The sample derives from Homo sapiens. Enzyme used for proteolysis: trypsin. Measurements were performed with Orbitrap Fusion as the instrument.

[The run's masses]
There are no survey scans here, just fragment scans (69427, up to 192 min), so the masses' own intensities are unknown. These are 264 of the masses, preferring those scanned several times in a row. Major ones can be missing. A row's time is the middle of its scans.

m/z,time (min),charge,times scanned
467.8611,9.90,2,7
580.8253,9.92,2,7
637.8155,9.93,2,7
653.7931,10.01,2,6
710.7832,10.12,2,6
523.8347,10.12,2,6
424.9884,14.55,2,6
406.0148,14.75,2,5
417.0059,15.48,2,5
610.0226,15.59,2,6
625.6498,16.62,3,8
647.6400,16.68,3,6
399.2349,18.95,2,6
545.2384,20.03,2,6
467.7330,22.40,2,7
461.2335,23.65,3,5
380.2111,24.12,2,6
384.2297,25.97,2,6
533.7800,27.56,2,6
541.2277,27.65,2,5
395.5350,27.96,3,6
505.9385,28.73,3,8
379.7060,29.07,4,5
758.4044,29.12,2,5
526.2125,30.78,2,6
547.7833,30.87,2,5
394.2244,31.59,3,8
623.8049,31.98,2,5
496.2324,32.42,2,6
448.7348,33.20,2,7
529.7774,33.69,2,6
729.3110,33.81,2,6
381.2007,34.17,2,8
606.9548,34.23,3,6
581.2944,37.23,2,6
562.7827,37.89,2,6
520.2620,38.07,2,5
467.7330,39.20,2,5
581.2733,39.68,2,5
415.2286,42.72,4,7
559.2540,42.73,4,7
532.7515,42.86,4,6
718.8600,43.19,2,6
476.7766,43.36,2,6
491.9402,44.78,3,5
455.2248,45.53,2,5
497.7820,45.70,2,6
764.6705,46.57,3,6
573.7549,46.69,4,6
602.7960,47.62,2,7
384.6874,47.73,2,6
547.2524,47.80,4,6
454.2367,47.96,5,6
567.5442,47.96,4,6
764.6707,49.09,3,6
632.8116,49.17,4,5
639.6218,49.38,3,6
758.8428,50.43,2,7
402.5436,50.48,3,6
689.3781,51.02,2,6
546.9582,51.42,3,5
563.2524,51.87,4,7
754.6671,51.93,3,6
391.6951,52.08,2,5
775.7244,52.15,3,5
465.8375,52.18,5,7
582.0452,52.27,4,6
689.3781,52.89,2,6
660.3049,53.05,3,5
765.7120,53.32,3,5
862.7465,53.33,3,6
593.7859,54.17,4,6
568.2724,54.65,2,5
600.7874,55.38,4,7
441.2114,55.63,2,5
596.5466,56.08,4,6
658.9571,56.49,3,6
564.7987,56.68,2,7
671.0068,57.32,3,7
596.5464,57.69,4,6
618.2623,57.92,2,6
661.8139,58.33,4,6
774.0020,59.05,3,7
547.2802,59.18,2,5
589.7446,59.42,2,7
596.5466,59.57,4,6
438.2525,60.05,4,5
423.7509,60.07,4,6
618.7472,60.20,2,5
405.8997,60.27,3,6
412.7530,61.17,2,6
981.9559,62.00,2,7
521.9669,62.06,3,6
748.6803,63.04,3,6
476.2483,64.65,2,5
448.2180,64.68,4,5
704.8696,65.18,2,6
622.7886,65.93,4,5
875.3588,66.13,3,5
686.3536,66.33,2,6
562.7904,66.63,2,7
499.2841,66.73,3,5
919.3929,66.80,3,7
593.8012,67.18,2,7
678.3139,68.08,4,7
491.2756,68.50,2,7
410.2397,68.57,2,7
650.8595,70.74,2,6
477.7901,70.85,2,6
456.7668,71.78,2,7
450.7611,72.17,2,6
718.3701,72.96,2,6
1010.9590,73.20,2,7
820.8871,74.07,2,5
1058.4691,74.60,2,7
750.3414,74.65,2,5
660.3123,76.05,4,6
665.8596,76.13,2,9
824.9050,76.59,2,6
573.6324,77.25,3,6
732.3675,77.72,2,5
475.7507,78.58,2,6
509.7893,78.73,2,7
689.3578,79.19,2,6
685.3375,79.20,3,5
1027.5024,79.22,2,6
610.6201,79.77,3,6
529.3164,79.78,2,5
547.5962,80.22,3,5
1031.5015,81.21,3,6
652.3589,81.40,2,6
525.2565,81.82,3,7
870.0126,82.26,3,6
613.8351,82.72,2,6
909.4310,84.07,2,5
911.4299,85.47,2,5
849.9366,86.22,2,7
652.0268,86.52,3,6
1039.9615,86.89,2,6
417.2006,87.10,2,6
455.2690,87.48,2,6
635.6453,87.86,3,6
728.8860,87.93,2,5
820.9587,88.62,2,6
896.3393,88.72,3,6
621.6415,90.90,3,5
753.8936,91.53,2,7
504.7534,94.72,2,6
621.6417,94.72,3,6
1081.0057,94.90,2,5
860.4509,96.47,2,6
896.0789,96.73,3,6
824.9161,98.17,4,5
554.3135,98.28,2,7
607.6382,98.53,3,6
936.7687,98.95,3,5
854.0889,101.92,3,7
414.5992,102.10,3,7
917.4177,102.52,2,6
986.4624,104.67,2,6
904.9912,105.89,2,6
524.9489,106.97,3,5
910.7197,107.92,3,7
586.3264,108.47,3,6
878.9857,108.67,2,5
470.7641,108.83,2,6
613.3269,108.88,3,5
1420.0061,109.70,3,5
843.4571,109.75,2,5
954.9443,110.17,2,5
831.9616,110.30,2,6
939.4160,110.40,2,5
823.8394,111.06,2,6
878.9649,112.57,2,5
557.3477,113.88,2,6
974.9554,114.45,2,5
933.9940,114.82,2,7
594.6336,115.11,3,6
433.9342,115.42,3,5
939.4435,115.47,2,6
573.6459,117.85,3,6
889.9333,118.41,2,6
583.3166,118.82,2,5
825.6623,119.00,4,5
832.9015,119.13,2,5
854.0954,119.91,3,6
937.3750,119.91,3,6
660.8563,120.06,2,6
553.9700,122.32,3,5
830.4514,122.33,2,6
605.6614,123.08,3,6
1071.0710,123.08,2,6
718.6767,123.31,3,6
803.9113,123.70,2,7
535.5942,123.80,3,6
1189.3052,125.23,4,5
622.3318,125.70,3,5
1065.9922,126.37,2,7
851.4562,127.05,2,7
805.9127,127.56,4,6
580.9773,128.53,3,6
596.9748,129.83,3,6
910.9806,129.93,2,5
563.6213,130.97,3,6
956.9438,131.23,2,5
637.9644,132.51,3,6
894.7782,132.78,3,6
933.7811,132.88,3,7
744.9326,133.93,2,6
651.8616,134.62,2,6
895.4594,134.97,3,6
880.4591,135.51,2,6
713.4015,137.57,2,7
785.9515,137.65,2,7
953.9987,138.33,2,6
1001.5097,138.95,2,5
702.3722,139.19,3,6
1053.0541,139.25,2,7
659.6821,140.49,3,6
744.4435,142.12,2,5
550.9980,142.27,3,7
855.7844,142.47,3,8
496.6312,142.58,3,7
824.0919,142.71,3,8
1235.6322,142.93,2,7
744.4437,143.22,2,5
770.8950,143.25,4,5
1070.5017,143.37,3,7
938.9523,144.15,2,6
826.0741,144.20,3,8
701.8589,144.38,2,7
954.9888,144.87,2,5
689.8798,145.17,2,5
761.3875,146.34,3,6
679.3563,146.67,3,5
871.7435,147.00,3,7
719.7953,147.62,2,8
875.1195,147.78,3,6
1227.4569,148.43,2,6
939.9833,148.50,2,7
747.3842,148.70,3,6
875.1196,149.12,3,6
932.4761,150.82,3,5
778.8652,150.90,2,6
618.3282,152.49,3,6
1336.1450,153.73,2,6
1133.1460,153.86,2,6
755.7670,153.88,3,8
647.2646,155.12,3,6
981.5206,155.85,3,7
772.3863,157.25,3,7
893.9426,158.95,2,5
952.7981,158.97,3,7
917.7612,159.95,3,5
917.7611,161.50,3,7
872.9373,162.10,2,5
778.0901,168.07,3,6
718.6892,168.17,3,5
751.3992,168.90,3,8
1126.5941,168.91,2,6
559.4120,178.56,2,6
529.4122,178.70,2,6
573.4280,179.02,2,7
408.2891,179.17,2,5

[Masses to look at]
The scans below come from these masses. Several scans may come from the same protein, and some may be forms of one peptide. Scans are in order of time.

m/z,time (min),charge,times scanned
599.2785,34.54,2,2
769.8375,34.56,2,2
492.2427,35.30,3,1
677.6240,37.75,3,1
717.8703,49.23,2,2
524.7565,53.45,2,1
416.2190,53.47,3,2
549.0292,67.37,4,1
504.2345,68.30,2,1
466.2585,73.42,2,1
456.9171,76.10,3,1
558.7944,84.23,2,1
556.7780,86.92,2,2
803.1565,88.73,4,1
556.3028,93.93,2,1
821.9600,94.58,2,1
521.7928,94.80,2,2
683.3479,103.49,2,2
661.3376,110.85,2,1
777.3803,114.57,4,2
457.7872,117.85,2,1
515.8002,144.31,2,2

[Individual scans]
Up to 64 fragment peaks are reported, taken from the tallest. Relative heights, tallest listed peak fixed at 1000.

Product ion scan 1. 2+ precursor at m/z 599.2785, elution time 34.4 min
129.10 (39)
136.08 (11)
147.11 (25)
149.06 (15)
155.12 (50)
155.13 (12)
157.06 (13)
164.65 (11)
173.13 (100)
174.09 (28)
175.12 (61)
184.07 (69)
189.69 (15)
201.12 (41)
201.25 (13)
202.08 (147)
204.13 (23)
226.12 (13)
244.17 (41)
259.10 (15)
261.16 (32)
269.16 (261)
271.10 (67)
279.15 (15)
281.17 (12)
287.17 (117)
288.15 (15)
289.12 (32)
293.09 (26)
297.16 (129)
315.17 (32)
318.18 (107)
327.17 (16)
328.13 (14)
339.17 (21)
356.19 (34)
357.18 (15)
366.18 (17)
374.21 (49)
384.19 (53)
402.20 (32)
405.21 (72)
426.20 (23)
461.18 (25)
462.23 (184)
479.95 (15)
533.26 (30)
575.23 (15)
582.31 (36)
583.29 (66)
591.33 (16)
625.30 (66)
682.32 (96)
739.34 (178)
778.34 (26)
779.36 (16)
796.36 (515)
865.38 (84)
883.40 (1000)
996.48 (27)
Matches:
* GGSISGGGYGSGGGK (near certain)
Protein: Keratin, type II cytoskeletal 2 epidermal (KRT2, P35908) (or a close relative), a common contaminant
Matched peaks:
y1+ 147.11
y2+ 204.13
y3+ 261.16
y4+ 318.18
y5+ 405.21
y6+ 462.23
y7+ 625.30
y8+ 682.32
y9+ 739.34
y10+ 796.36
y11+ 883.40
y12+ 996.48
b3+ 202.08
b4+ 315.17
b5+ 402.20
y1-H2O+ 129.10
y11-H2O+ 865.38
y13-H2O++ 533.26
b3-H2O+ 184.07
b4-H2O+ 297.16
b5-H2O+ 384.19
a3+ 174.09
a4+ 287.17
a5+ 374.21
internal-SI-CO 173.13
internal-SI 201.12
internal-SGGG 259.10
internal-SIS 288.15
immonium Y 136.08

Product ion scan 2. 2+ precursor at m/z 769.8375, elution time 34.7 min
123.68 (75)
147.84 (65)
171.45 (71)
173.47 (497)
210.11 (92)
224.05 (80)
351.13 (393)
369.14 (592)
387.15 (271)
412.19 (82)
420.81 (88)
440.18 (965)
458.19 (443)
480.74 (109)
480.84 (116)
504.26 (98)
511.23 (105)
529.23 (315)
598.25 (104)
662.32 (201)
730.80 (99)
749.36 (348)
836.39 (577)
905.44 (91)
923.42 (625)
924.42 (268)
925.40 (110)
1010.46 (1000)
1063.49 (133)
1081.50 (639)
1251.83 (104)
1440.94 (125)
Matches:
* [Gln->pyro-Glu]-QSSTAASSSSSANSGAR (near certain)
Protein: Protein shisa-2 homolog (SHISA2, Q6UWI4)
Matched peaks:
y5+ 504.26
y7+ 662.32
y8+ 749.36
y9+ 836.39
y10+ 923.42
y11+ 1010.46
y12+ 1081.50
b4+ 387.15
b5+ 458.19
b6+ 529.23
y12-H2O+ 1063.49
b4-H2O+ 369.14
b5-H2O+ 440.18
b7-H2O+ 598.25

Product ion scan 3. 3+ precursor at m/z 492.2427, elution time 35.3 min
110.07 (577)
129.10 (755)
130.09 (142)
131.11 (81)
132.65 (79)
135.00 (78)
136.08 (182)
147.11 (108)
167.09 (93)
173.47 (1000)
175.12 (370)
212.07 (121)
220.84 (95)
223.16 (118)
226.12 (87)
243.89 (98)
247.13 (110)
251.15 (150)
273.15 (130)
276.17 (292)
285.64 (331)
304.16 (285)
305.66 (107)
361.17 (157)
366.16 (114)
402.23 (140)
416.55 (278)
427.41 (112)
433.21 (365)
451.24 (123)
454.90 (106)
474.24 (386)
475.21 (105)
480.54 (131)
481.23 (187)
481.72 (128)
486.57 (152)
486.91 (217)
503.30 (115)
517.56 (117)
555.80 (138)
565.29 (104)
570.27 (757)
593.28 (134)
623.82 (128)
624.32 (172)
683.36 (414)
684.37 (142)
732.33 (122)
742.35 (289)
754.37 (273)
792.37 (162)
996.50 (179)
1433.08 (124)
Matches:
* NNHLNQAIHEER (near certain)
Protein: RalA-binding protein 1 (RALBP1, Q15311)
Matched peaks:
y1+ 175.12
y2+ 304.16
y3+ 433.21
y4+ 570.27
y4++ 285.64
y5+ 683.36
y6+ 754.37
y8+ 996.50
y10++ 623.82
b3+ 366.16
b5+ 593.28
b6++ 361.17
b7+ 792.37
b2-NH3+ 212.07
a5+ 565.29
precursor-NH3+++ 486.57
immonium H 110.07
y10++ 13C 624.32

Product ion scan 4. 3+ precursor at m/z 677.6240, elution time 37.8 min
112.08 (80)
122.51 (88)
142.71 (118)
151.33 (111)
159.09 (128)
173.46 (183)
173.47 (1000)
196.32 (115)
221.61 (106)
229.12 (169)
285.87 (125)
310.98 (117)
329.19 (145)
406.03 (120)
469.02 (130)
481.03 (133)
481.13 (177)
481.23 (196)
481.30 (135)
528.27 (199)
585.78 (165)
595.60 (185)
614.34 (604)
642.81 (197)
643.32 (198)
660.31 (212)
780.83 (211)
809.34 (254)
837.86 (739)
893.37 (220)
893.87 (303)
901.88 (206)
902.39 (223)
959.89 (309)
Matches:
* LDQGGC[Carboxymethyl]DNDRQQGAGEPGR (near certain)
Protein: Protein shisa-2 homolog (SHISA2, Q6UWI4)
Matched peaks:
y3+ 329.19
y7+ 643.32
y10++ 528.27
y11++ 585.78
y12++ 642.81
y14++ 780.83
y15++ 809.34
y16++ 837.86
y17++ 901.88
b2+ 229.12
y17-NH3++ 893.37
y17-NH3++ 13C 893.87

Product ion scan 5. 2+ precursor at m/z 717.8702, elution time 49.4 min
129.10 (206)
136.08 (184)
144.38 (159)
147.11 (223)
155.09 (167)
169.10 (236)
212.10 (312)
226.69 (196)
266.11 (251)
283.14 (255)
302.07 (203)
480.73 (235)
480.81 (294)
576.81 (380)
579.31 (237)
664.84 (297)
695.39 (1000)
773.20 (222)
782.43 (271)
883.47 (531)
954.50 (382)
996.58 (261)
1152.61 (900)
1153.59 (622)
Matches:
* APNPTATSPPASAPR (very likely)
Protein: Coiled-coil domain-containing protein 71 (CCDC71, Q8IV32)
Matched peaks:
y7+ 695.39
y8+ 782.43
y9+ 883.47
y10+ 954.50
y12+ 1152.61
y12++ 576.81
b2+ 169.10
b3+ 283.14
b3-NH3+ 266.11
internal-PN 212.10

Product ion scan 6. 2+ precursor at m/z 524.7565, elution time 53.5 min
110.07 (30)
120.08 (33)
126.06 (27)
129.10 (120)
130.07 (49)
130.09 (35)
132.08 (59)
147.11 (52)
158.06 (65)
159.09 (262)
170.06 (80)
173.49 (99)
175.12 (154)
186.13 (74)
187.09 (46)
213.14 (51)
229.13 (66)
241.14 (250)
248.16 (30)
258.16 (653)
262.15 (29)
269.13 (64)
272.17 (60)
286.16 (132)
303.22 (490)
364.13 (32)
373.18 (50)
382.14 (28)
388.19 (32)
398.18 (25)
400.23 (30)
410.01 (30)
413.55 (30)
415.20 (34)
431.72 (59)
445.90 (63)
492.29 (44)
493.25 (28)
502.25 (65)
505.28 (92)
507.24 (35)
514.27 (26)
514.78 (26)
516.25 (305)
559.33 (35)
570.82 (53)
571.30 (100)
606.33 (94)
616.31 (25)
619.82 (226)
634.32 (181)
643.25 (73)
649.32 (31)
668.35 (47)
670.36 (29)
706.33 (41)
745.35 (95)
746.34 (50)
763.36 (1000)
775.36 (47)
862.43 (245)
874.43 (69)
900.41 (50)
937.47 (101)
Matches:
* WVEESDKR (near certain)
Protein: ATP-dependent RNA helicase DDX3X (DDX3X, O00571)
Matched peaks:
y1+ 175.12
y2+ 303.22
y4+ 505.28
y5+ 634.32
y6+ 763.36
y7+ 862.43
y7++ 431.72
b2+ 286.16
b3+ 415.20
y3-H2O+ 400.23
y5-H2O+ 616.31
y6-H2O+ 745.35
y6-NH3+ 746.34
y6-H2O++ 373.18
a2+ 258.16
precursor-NH3++ 516.25
immonium W 159.09

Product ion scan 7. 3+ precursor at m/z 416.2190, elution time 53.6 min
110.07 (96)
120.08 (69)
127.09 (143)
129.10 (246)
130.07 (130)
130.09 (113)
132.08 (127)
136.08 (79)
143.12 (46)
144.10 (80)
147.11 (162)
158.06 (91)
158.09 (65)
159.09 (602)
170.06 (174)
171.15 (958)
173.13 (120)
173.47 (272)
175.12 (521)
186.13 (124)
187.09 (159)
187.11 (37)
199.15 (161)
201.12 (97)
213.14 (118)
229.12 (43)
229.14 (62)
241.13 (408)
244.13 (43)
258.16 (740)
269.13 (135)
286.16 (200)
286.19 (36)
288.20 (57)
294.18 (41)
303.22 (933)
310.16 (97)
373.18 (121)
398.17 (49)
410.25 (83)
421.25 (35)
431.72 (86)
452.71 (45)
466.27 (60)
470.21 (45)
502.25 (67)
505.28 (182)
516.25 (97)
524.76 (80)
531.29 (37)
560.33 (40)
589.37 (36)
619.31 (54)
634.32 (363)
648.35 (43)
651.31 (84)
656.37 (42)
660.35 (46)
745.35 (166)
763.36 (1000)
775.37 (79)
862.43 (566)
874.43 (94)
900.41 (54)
Compared with scan 6, the neutral mass is about 198.14 Da heavier. Recurring here: scan 6's y1+, y2+, y4+, y5+, y6+, y7+ and y7++.
Matches:
* VVWVEESDKR (near certain)
Protein: ATP-dependent RNA helicase DDX3X (DDX3X, O00571)
Matched peaks:
y1+ 175.12
y2+ 303.22
y4+ 505.28
y5+ 634.32
y6+ 763.36
y7+ 862.43
y7++ 431.72
y8++ 524.76
b2+ 199.15
y1-NH3+ 158.09
y2-NH3+ 286.19
y6-H2O+ 745.35
y6-H2O++ 373.18
y8-NH3++ 516.25
a2+ 171.15
internal-DK 244.13
internal-VW-CO 258.16
internal-VW 286.16
immonium W 159.09

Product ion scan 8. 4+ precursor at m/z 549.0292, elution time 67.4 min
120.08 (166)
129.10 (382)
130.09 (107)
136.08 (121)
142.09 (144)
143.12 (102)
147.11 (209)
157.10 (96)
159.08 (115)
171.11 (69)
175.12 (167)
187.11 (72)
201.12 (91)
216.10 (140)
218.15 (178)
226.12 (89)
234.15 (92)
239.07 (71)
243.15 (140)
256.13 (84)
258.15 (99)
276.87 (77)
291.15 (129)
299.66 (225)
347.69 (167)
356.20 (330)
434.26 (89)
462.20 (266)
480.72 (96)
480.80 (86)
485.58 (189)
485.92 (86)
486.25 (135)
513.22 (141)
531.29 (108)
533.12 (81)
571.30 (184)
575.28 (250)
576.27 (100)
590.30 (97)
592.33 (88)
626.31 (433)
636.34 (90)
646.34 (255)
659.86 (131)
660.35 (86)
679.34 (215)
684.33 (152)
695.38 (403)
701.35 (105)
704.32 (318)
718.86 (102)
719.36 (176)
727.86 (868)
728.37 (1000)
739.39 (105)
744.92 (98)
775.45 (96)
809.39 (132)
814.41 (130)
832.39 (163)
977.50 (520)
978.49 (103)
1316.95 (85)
Matches:
* FNHNLLPSETAHK[Carboxymethyl]PDLSSK (likely)
Protein: Tight junction protein 1 (TJP1, Q07157), if the peptide is right
Matched peaks:
y1+ 147.11
y2+ 234.15
y4+ 434.26
y6+ 646.34
y10++ 571.30
y12++ 679.34
y13++ 727.86
y13+++ 485.58
b4+ 513.22
b5+ 626.31
b6+ 739.39
y1-H2O+ 129.10
y1-NH3+ 130.09
y13-H2O++ 718.86
y13-NH3++ 719.36
b14-NH3++ 814.41
immonium F 120.08
y13++ 13C 728.37

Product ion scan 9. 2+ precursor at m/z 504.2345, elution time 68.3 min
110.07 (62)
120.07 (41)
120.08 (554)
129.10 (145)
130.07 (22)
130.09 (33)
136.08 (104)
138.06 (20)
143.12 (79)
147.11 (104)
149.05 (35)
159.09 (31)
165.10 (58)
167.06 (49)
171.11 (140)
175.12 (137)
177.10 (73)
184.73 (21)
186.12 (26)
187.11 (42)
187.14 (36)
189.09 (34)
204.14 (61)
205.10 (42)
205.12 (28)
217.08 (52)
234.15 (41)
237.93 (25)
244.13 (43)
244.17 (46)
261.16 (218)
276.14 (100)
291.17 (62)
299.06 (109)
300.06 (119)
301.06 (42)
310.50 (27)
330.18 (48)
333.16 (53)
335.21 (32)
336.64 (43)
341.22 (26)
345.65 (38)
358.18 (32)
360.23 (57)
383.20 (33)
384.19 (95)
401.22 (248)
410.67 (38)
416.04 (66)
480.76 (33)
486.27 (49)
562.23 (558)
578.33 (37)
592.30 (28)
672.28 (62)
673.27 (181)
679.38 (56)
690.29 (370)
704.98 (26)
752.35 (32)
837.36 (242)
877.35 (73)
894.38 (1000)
Matches:
* IGFQC[Carboxymethyl]PER (near certain)
Protein: Protein shisa-2 homolog (SHISA2, Q6UWI4)
Matched peaks:
y1+ 175.12
y3+ 401.22
y4+ 562.23
y5+ 690.29
y5++ 345.65
y6+ 837.36
y7+ 894.38
b2+ 171.11
y3-NH3+ 384.19
y5-H2O+ 672.28
y5-NH3+ 673.27
y5-H2O++ 336.64
y6-NH3++ 410.67
y7-NH3+ 877.35
a2+ 143.12
internal-GF-CO 177.10
internal-GF 205.10
internal-FQ 276.14
internal-GFQ 333.16
immonium F 120.08

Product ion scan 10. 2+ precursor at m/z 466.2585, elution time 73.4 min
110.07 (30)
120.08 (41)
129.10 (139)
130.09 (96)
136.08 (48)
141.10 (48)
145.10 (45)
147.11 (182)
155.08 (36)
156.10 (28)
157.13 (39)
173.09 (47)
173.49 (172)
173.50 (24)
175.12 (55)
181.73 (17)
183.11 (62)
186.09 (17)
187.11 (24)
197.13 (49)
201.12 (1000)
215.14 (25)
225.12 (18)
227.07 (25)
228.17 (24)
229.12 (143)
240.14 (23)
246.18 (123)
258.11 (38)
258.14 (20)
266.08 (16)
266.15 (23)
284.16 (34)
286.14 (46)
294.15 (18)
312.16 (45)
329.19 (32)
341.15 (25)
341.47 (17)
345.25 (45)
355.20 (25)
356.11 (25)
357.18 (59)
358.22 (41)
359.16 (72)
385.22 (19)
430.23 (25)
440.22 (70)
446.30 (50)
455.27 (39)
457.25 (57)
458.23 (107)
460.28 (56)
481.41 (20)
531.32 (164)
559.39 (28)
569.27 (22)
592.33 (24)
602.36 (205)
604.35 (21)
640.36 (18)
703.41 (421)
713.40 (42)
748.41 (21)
Matches:
* DLTAADVVK (near certain)
Protein: RalA-binding protein 1 (RALBP1, Q15311)
Matched peaks:
y1+ 147.11
y2+ 246.18
y3+ 345.25
y4+ 460.28
y5+ 531.32
y6+ 602.36
y7+ 703.41
b2+ 229.12
y1-H2O+ 129.10
y1-NH3+ 130.09
y2-H2O+ 228.17
b3-H2O+ 312.16
b6-H2O+ 569.27
a2+ 201.12
precursor-H2O++ 457.25
internal-TA-CO 145.10
internal-TA-H2O 155.08
internal-TA 173.09
internal-LT-H2O 197.13
internal-LT 215.14
internal-AAD 258.11
internal-ADV 286.14
internal-AADV 357.18
internal-TAAD 359.16

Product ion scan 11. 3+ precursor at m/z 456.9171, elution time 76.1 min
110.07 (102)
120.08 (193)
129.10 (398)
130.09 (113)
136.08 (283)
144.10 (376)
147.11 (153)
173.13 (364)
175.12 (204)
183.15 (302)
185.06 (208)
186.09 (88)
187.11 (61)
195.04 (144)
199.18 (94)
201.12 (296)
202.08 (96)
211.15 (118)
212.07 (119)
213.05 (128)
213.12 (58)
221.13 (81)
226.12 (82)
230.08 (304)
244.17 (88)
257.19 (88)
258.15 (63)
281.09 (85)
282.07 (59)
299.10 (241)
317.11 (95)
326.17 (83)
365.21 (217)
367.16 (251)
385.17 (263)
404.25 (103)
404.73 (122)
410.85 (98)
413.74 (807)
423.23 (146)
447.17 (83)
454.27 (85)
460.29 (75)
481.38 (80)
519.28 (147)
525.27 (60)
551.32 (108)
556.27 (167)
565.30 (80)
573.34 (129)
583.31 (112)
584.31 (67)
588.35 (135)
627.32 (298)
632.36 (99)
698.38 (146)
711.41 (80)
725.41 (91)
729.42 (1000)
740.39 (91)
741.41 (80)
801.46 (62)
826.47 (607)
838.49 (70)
Matches:
* DNSILPPLDKEK (near certain)
Protein: Tight junction protein 1 (TJP1, Q07157)
Matched peaks:
y1+ 147.11
y3+ 404.25
y4+ 519.28
y5+ 632.36
y6+ 729.42
y6++ 365.21
y7+ 826.47
y7++ 413.74
b2+ 230.08
b3+ 317.11
y1-H2O+ 129.10
y1-NH3+ 130.09
y2-H2O+ 258.15
y6-H2O+ 711.41
y7-H2O++ 404.73
b2-H2O+ 212.07
b2-NH3+ 213.05
b3-H2O+ 299.10
b5-H2O+ 525.27
a2+ 202.08
internal-SI-CO 173.13
internal-LP-CO 183.15
internal-SI 201.12
internal-LP 211.15
internal-PLD 326.17
internal-PPLD 423.23
internal-PPLDK 551.32
internal-PLDKE 583.31

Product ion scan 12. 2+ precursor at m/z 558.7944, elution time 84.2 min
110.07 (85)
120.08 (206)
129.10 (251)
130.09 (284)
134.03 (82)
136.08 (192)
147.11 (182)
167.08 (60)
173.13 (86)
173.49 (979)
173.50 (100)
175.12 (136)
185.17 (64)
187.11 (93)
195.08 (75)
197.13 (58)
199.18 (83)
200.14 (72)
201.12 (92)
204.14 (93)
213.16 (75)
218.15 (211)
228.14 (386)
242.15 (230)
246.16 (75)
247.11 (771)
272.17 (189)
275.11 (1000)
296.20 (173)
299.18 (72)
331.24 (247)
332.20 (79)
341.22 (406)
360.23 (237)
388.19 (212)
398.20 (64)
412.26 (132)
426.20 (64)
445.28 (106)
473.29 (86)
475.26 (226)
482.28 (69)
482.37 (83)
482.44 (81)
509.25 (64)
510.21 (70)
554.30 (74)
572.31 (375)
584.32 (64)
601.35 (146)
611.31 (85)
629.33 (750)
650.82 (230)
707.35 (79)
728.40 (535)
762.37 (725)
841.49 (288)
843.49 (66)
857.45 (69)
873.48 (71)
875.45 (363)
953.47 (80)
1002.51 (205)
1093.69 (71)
Matches:
* AGIIC[Carboxymethyl]QLNAR (very likely)
Protein: DNA replication licensing factor MCM4 (MCM4, P33991)
Matched peaks:
y1+ 175.12
y2+ 246.16
y4+ 473.29
y5+ 601.35
y6+ 762.37
y7+ 875.45
b3+ 242.15
y5-NH3+ 584.32

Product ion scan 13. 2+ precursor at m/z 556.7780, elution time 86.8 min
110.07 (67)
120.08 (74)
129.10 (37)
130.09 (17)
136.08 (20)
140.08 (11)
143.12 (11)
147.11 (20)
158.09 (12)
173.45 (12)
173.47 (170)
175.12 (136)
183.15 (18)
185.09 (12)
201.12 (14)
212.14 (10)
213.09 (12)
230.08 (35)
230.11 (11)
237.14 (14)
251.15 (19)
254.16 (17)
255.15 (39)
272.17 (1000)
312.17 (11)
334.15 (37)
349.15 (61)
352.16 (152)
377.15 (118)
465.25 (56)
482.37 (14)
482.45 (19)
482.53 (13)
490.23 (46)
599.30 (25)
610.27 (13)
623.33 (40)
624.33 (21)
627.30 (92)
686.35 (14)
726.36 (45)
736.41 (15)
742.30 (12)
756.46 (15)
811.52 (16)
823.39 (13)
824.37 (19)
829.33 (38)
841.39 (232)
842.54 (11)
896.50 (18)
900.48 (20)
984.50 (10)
Matches: no peptide assigned

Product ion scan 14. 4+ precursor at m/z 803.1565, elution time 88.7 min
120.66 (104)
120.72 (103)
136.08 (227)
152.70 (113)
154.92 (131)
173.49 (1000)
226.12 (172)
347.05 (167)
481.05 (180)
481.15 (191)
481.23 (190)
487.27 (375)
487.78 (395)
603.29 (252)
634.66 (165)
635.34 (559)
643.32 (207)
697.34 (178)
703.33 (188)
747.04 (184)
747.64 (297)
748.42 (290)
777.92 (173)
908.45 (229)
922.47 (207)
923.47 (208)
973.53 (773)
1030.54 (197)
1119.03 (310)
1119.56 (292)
Matches:
* [Gln->pyro-Glu]-QPAVSHPGHRPDKEPNLTYEPQLPYVEK (toss-up)
Protein: Tight junction protein 1 (TJP1, Q07157), if the peptide is right
Matched peaks:
y5+ 635.34
y6+ 748.42
y8+ 973.53
y8++ 487.27
b6+ 603.29
b17++ 922.47
b20++ 1119.03
immonium Y 136.08
y8++ 13C 487.78

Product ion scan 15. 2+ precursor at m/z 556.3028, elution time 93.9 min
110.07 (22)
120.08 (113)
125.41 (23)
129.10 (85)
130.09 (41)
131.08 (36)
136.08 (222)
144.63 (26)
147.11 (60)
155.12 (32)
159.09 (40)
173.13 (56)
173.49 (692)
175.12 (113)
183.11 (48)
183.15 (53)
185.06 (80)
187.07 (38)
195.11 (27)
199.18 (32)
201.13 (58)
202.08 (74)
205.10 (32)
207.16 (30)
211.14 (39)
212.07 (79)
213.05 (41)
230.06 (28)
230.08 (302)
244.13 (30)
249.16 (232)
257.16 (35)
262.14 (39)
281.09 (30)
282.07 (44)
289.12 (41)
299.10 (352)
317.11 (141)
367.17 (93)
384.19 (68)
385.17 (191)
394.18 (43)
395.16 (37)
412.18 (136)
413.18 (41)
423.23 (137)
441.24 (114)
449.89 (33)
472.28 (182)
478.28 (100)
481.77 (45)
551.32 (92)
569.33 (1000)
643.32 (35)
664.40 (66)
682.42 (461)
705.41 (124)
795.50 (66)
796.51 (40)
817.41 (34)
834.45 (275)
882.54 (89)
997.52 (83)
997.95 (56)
Against scan 11, the neutral mass is about 257.14 Da lighter. Recurring here: scan 11's b2+, b3+ and y1+. Moved by the same mass: scan 11's y4+ to 262.14 (y2+ here), y6+ to 472.28 (y4+ here), y7+ to 569.33 (y5+ here).
Matches:
* DNSILPPLDK (near certain)
Protein: Tight junction protein 1 (TJP1, Q07157)
Matched peaks:
y1+ 147.11
y2+ 262.14
y4+ 472.28
y5+ 569.33
y6+ 682.42
y7+ 795.50
y8+ 882.54
b2+ 230.08
b3+ 317.11
y1-H2O+ 129.10
y1-NH3+ 130.09
y2-H2O+ 244.13
y5-H2O+ 551.32
y6-H2O+ 664.40
b2-H2O+ 212.07
b2-NH3+ 213.05
b3-H2O+ 299.10
b4-H2O+ 412.18
a2+ 202.08
a3+ 289.12
internal-SI-CO 173.13
internal-SI-H2O 183.11
internal-LP-CO 183.15
internal-PP 195.11
internal-SI 201.13
internal-LP 211.14
internal-PPLD 423.23

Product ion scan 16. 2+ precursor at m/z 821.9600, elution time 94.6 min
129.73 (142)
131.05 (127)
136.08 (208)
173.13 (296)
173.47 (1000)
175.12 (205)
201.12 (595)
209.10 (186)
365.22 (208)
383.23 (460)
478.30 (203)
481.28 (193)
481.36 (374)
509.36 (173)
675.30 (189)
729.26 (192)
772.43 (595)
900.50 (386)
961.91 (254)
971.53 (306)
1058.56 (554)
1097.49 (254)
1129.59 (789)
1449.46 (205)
Matches:
* TVLSIASAQGNVEVVR (very likely)
Protein: Ankyrin repeat domain-containing protein 50 (ANKRD50, Q9ULJ7)
Matched peaks:
y1+ 175.12
y7+ 772.43
y8+ 900.50
y9+ 971.53
y10+ 1058.56
y11+ 1129.59
b2+ 201.12
b4-H2O+ 383.23
a2+ 173.13

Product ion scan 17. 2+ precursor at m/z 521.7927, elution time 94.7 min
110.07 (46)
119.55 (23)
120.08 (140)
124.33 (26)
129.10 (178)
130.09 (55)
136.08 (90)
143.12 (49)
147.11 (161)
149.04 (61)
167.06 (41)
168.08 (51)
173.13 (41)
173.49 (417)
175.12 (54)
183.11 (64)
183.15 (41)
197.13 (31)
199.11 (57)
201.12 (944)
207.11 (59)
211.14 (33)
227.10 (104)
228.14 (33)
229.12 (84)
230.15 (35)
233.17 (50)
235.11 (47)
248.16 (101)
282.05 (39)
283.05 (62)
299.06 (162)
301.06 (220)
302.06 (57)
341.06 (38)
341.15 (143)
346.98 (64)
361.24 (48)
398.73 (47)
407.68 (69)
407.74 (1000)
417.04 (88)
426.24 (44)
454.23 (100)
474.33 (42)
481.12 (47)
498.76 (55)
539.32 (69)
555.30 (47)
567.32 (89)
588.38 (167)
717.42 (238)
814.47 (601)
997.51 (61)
Matches:
* DLPENLLTK (near certain)
Protein: RalA-binding protein 1 (RALBP1, Q15311)
Matched peaks:
y1+ 147.11
y2+ 248.16
y3+ 361.24
y4+ 474.33
y5+ 588.38
y6+ 717.42
y7+ 814.47
y7++ 407.74
b2+ 229.12
y1-H2O+ 129.10
y1-NH3+ 130.09
y2-H2O+ 230.15
y7-H2O++ 398.73
a2+ 201.12
internal-LP-CO 183.15
internal-PE-CO 199.11
internal-LP 211.14
internal-PE 227.10
internal-NL 228.14
internal-PEN 341.15
internal-LPEN 454.23
internal-PENLL 567.32

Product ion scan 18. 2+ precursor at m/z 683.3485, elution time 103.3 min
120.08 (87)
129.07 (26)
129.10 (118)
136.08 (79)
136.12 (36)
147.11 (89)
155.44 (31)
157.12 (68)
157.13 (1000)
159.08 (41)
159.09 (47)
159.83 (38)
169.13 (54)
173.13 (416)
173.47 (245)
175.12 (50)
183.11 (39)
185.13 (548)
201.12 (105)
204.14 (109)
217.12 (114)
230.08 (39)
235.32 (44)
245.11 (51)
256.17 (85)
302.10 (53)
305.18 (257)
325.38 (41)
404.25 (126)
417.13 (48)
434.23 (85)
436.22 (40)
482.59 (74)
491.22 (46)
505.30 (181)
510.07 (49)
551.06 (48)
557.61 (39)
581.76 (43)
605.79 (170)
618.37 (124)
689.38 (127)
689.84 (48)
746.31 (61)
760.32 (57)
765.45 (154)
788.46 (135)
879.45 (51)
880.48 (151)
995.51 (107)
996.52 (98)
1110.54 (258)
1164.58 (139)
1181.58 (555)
Matches:
* ALADDDFLTVTGK (near certain)
Protein: DNA replication licensing factor MCM4 (MCM4, P33991)
Matched peaks:
y1+ 147.11
y2+ 204.14
y3+ 305.18
y4+ 404.25
y5+ 505.30
y7+ 765.45
y8+ 880.48
y9+ 995.51
y10+ 1110.54
y11+ 1181.58
b2+ 185.13
b3+ 256.17
y1-H2O+ 129.10
a2+ 157.13
internal-TG 159.08
internal-TV-CO 173.13
internal-TV-H2O 183.11
internal-TV 201.12
internal-ADD 302.10
internal-ADDD 417.13
immonium F 120.08

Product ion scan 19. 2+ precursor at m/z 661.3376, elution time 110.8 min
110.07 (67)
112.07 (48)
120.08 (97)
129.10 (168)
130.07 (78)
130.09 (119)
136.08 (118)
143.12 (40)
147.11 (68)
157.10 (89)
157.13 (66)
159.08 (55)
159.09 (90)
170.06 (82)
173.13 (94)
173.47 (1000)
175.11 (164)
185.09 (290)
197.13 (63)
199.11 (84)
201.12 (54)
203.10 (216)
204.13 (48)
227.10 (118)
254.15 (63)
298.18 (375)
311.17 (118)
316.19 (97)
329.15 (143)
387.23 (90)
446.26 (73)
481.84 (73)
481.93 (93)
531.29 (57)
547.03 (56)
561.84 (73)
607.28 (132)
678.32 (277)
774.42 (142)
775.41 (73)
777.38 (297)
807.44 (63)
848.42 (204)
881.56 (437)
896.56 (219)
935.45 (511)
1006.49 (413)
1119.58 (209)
Matches:
* TTLASAVAC[Carboxymethyl]LEGK (near certain)
Protein: BRCA1-associated protein (BRAP, Q7Z569)
Matched peaks:
y1+ 147.11
y2+ 204.13
y4+ 446.26
y5+ 607.28
y6+ 678.32
y7+ 777.38
y8+ 848.42
y9+ 935.45
y10+ 1006.49
y11+ 1119.58
b2+ 203.10
b3+ 316.19
b4+ 387.23
y1-H2O+ 129.10
y1-NH3+ 130.09
b2-H2O+ 185.09
b3-H2O+ 298.18
a2+ 175.11
internal-AS 159.08

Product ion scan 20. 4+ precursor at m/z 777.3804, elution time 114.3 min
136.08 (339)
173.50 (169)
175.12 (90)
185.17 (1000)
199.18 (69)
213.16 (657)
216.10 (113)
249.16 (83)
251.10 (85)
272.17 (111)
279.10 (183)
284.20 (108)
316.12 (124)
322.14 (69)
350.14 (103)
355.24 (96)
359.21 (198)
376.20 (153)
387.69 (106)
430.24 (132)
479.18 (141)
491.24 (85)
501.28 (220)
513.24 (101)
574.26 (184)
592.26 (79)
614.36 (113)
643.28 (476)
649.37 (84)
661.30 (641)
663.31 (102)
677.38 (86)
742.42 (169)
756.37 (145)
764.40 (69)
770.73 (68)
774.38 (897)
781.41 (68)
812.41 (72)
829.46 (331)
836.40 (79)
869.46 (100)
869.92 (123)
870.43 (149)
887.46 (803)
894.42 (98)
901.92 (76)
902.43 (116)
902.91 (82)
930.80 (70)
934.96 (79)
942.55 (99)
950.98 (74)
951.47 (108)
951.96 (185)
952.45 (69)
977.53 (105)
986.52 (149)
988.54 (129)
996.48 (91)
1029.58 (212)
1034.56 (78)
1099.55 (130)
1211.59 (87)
Matches: unassigned

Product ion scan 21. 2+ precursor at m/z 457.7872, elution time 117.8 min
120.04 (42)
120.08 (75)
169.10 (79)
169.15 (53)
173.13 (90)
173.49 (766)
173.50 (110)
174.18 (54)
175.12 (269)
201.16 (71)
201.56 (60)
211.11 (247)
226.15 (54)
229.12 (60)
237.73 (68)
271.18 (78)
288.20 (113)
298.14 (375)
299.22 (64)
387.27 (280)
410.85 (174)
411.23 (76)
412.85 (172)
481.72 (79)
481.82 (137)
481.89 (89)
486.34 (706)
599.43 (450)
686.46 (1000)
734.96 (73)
Matches:
* [Acetyl]-SVSLVVIR (near certain)
Protein: BRCA1-associated protein (BRAP, Q7Z569)
Matched peaks:
y1+ 175.12
y2+ 288.20
y3+ 387.27
y4+ 486.34
y5+ 599.43
y6+ 686.46
b2+ 229.12
y2-NH3+ 271.18
b2-H2O+ 211.11
b3-H2O+ 298.14
b4-H2O+ 411.23

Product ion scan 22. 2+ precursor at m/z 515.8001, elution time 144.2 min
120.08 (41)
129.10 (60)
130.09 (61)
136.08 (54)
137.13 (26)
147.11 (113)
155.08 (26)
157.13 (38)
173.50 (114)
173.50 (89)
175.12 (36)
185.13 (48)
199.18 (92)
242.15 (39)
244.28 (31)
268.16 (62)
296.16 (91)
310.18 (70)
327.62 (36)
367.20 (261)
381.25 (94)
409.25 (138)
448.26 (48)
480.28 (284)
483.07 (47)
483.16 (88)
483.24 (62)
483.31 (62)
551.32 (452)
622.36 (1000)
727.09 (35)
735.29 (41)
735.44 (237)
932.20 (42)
Matches:
* [Gln->pyro-Glu]-QLALAEKFK (near certain)
Protein: Ribosomal RNA processing protein 36 homolog (RRP36, Q96EU6)
Matched peaks:
y1+ 147.11
y4+ 551.32
y5+ 622.36
y6+ 735.44
b3+ 296.16
b4+ 409.25
b5+ 480.28
y1-H2O+ 129.10
y1-NH3+ 130.09
a3+ 268.16
a4+ 381.25
internal-LA-CO 157.13
internal-LA 185.13
immonium F 120.08

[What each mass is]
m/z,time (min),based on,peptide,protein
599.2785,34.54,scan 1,GGSISGGGYGSGGGK,"KRT2 (or a close relative), a contaminant"
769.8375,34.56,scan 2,[Gln->pyro-Glu]-QSSTAASSSSSANSGAR,SHISA2
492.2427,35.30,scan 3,NNHLNQAIHEER,RALBP1
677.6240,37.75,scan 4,LDQGGC[Carboxymethyl]DNDRQQGAGEPGR,SHISA2
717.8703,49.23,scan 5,APNPTATSPPASAPR,CCDC71
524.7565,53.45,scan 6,WVEESDKR,DDX3X
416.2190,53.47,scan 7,VVWVEESDKR,DDX3X
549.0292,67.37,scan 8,FNHNLLPSETAHK[Carboxymethyl]PDLSSK (uncertain),"TJP1, if the peptide is right"
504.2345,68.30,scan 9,IGFQC[Carboxymethyl]PER,SHISA2
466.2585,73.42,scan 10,DLTAADVVK,RALBP1
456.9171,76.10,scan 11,DNSILPPLDKEK,TJP1
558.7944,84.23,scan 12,AGIIC[Carboxymethyl]QLNAR,MCM4
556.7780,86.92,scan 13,no label,-
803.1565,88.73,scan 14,[Gln->pyro-Glu]-QPAVSHPGHRPDKEPNLTYEPQLPYVEK (uncertain),"TJP1, if the peptide is right"
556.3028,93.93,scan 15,DNSILPPLDK,TJP1
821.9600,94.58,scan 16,TVLSIASAQGNVEVVR,ANKRD50
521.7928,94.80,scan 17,DLPENLLTK,RALBP1
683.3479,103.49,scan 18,ALADDDFLTVTGK,MCM4
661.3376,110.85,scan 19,TTLASAVAC[Carboxymethyl]LEGK,BRAP
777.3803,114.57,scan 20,no label,-
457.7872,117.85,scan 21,[Acetyl]-SVSLVVIR,BRAP
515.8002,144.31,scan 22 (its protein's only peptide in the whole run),[Gln->pyro-Glu]-QLALAEKFK,RRP36 (rests on one peptide)

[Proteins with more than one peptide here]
- Scans 2, 4 and 9: 3 peptides of Protein shisa-2 homolog (SHISA2, Q6UWI4). These scans cover residues 50-57, 83-101 and 180-196 of its 295 residues.
- Scans 3, 10 and 17: 3 peptides of RalA-binding protein 1 (RALBP1, Q15311). These scans cover residues 153-161, 273-281 and 570-581 of its 655 residues.
- Scans 6 and 7: 2 peptides of ATP-dependent RNA helicase DDX3X (DDX3X, O00571). These scans cover residues 419-428 of its 662 residues.
- Scans 11 and 15: 2 peptides of Tight junction protein 1 (TJP1, Q07157). These scans cover residues 1678-1689 of its 1748 residues. Scans 8 and 14 may belong here too.
- Scans 12 and 18: 2 peptides of DNA replication licensing factor MCM4 (MCM4, P33991). These scans cover residues 601-610 and 846-858 of its 863 residues.
- Scans 19 and 21: 2 peptides of BRCA1-associated protein (BRAP, Q7Z569). These scans cover residues 2-9 and 39-51 of its 592 residues.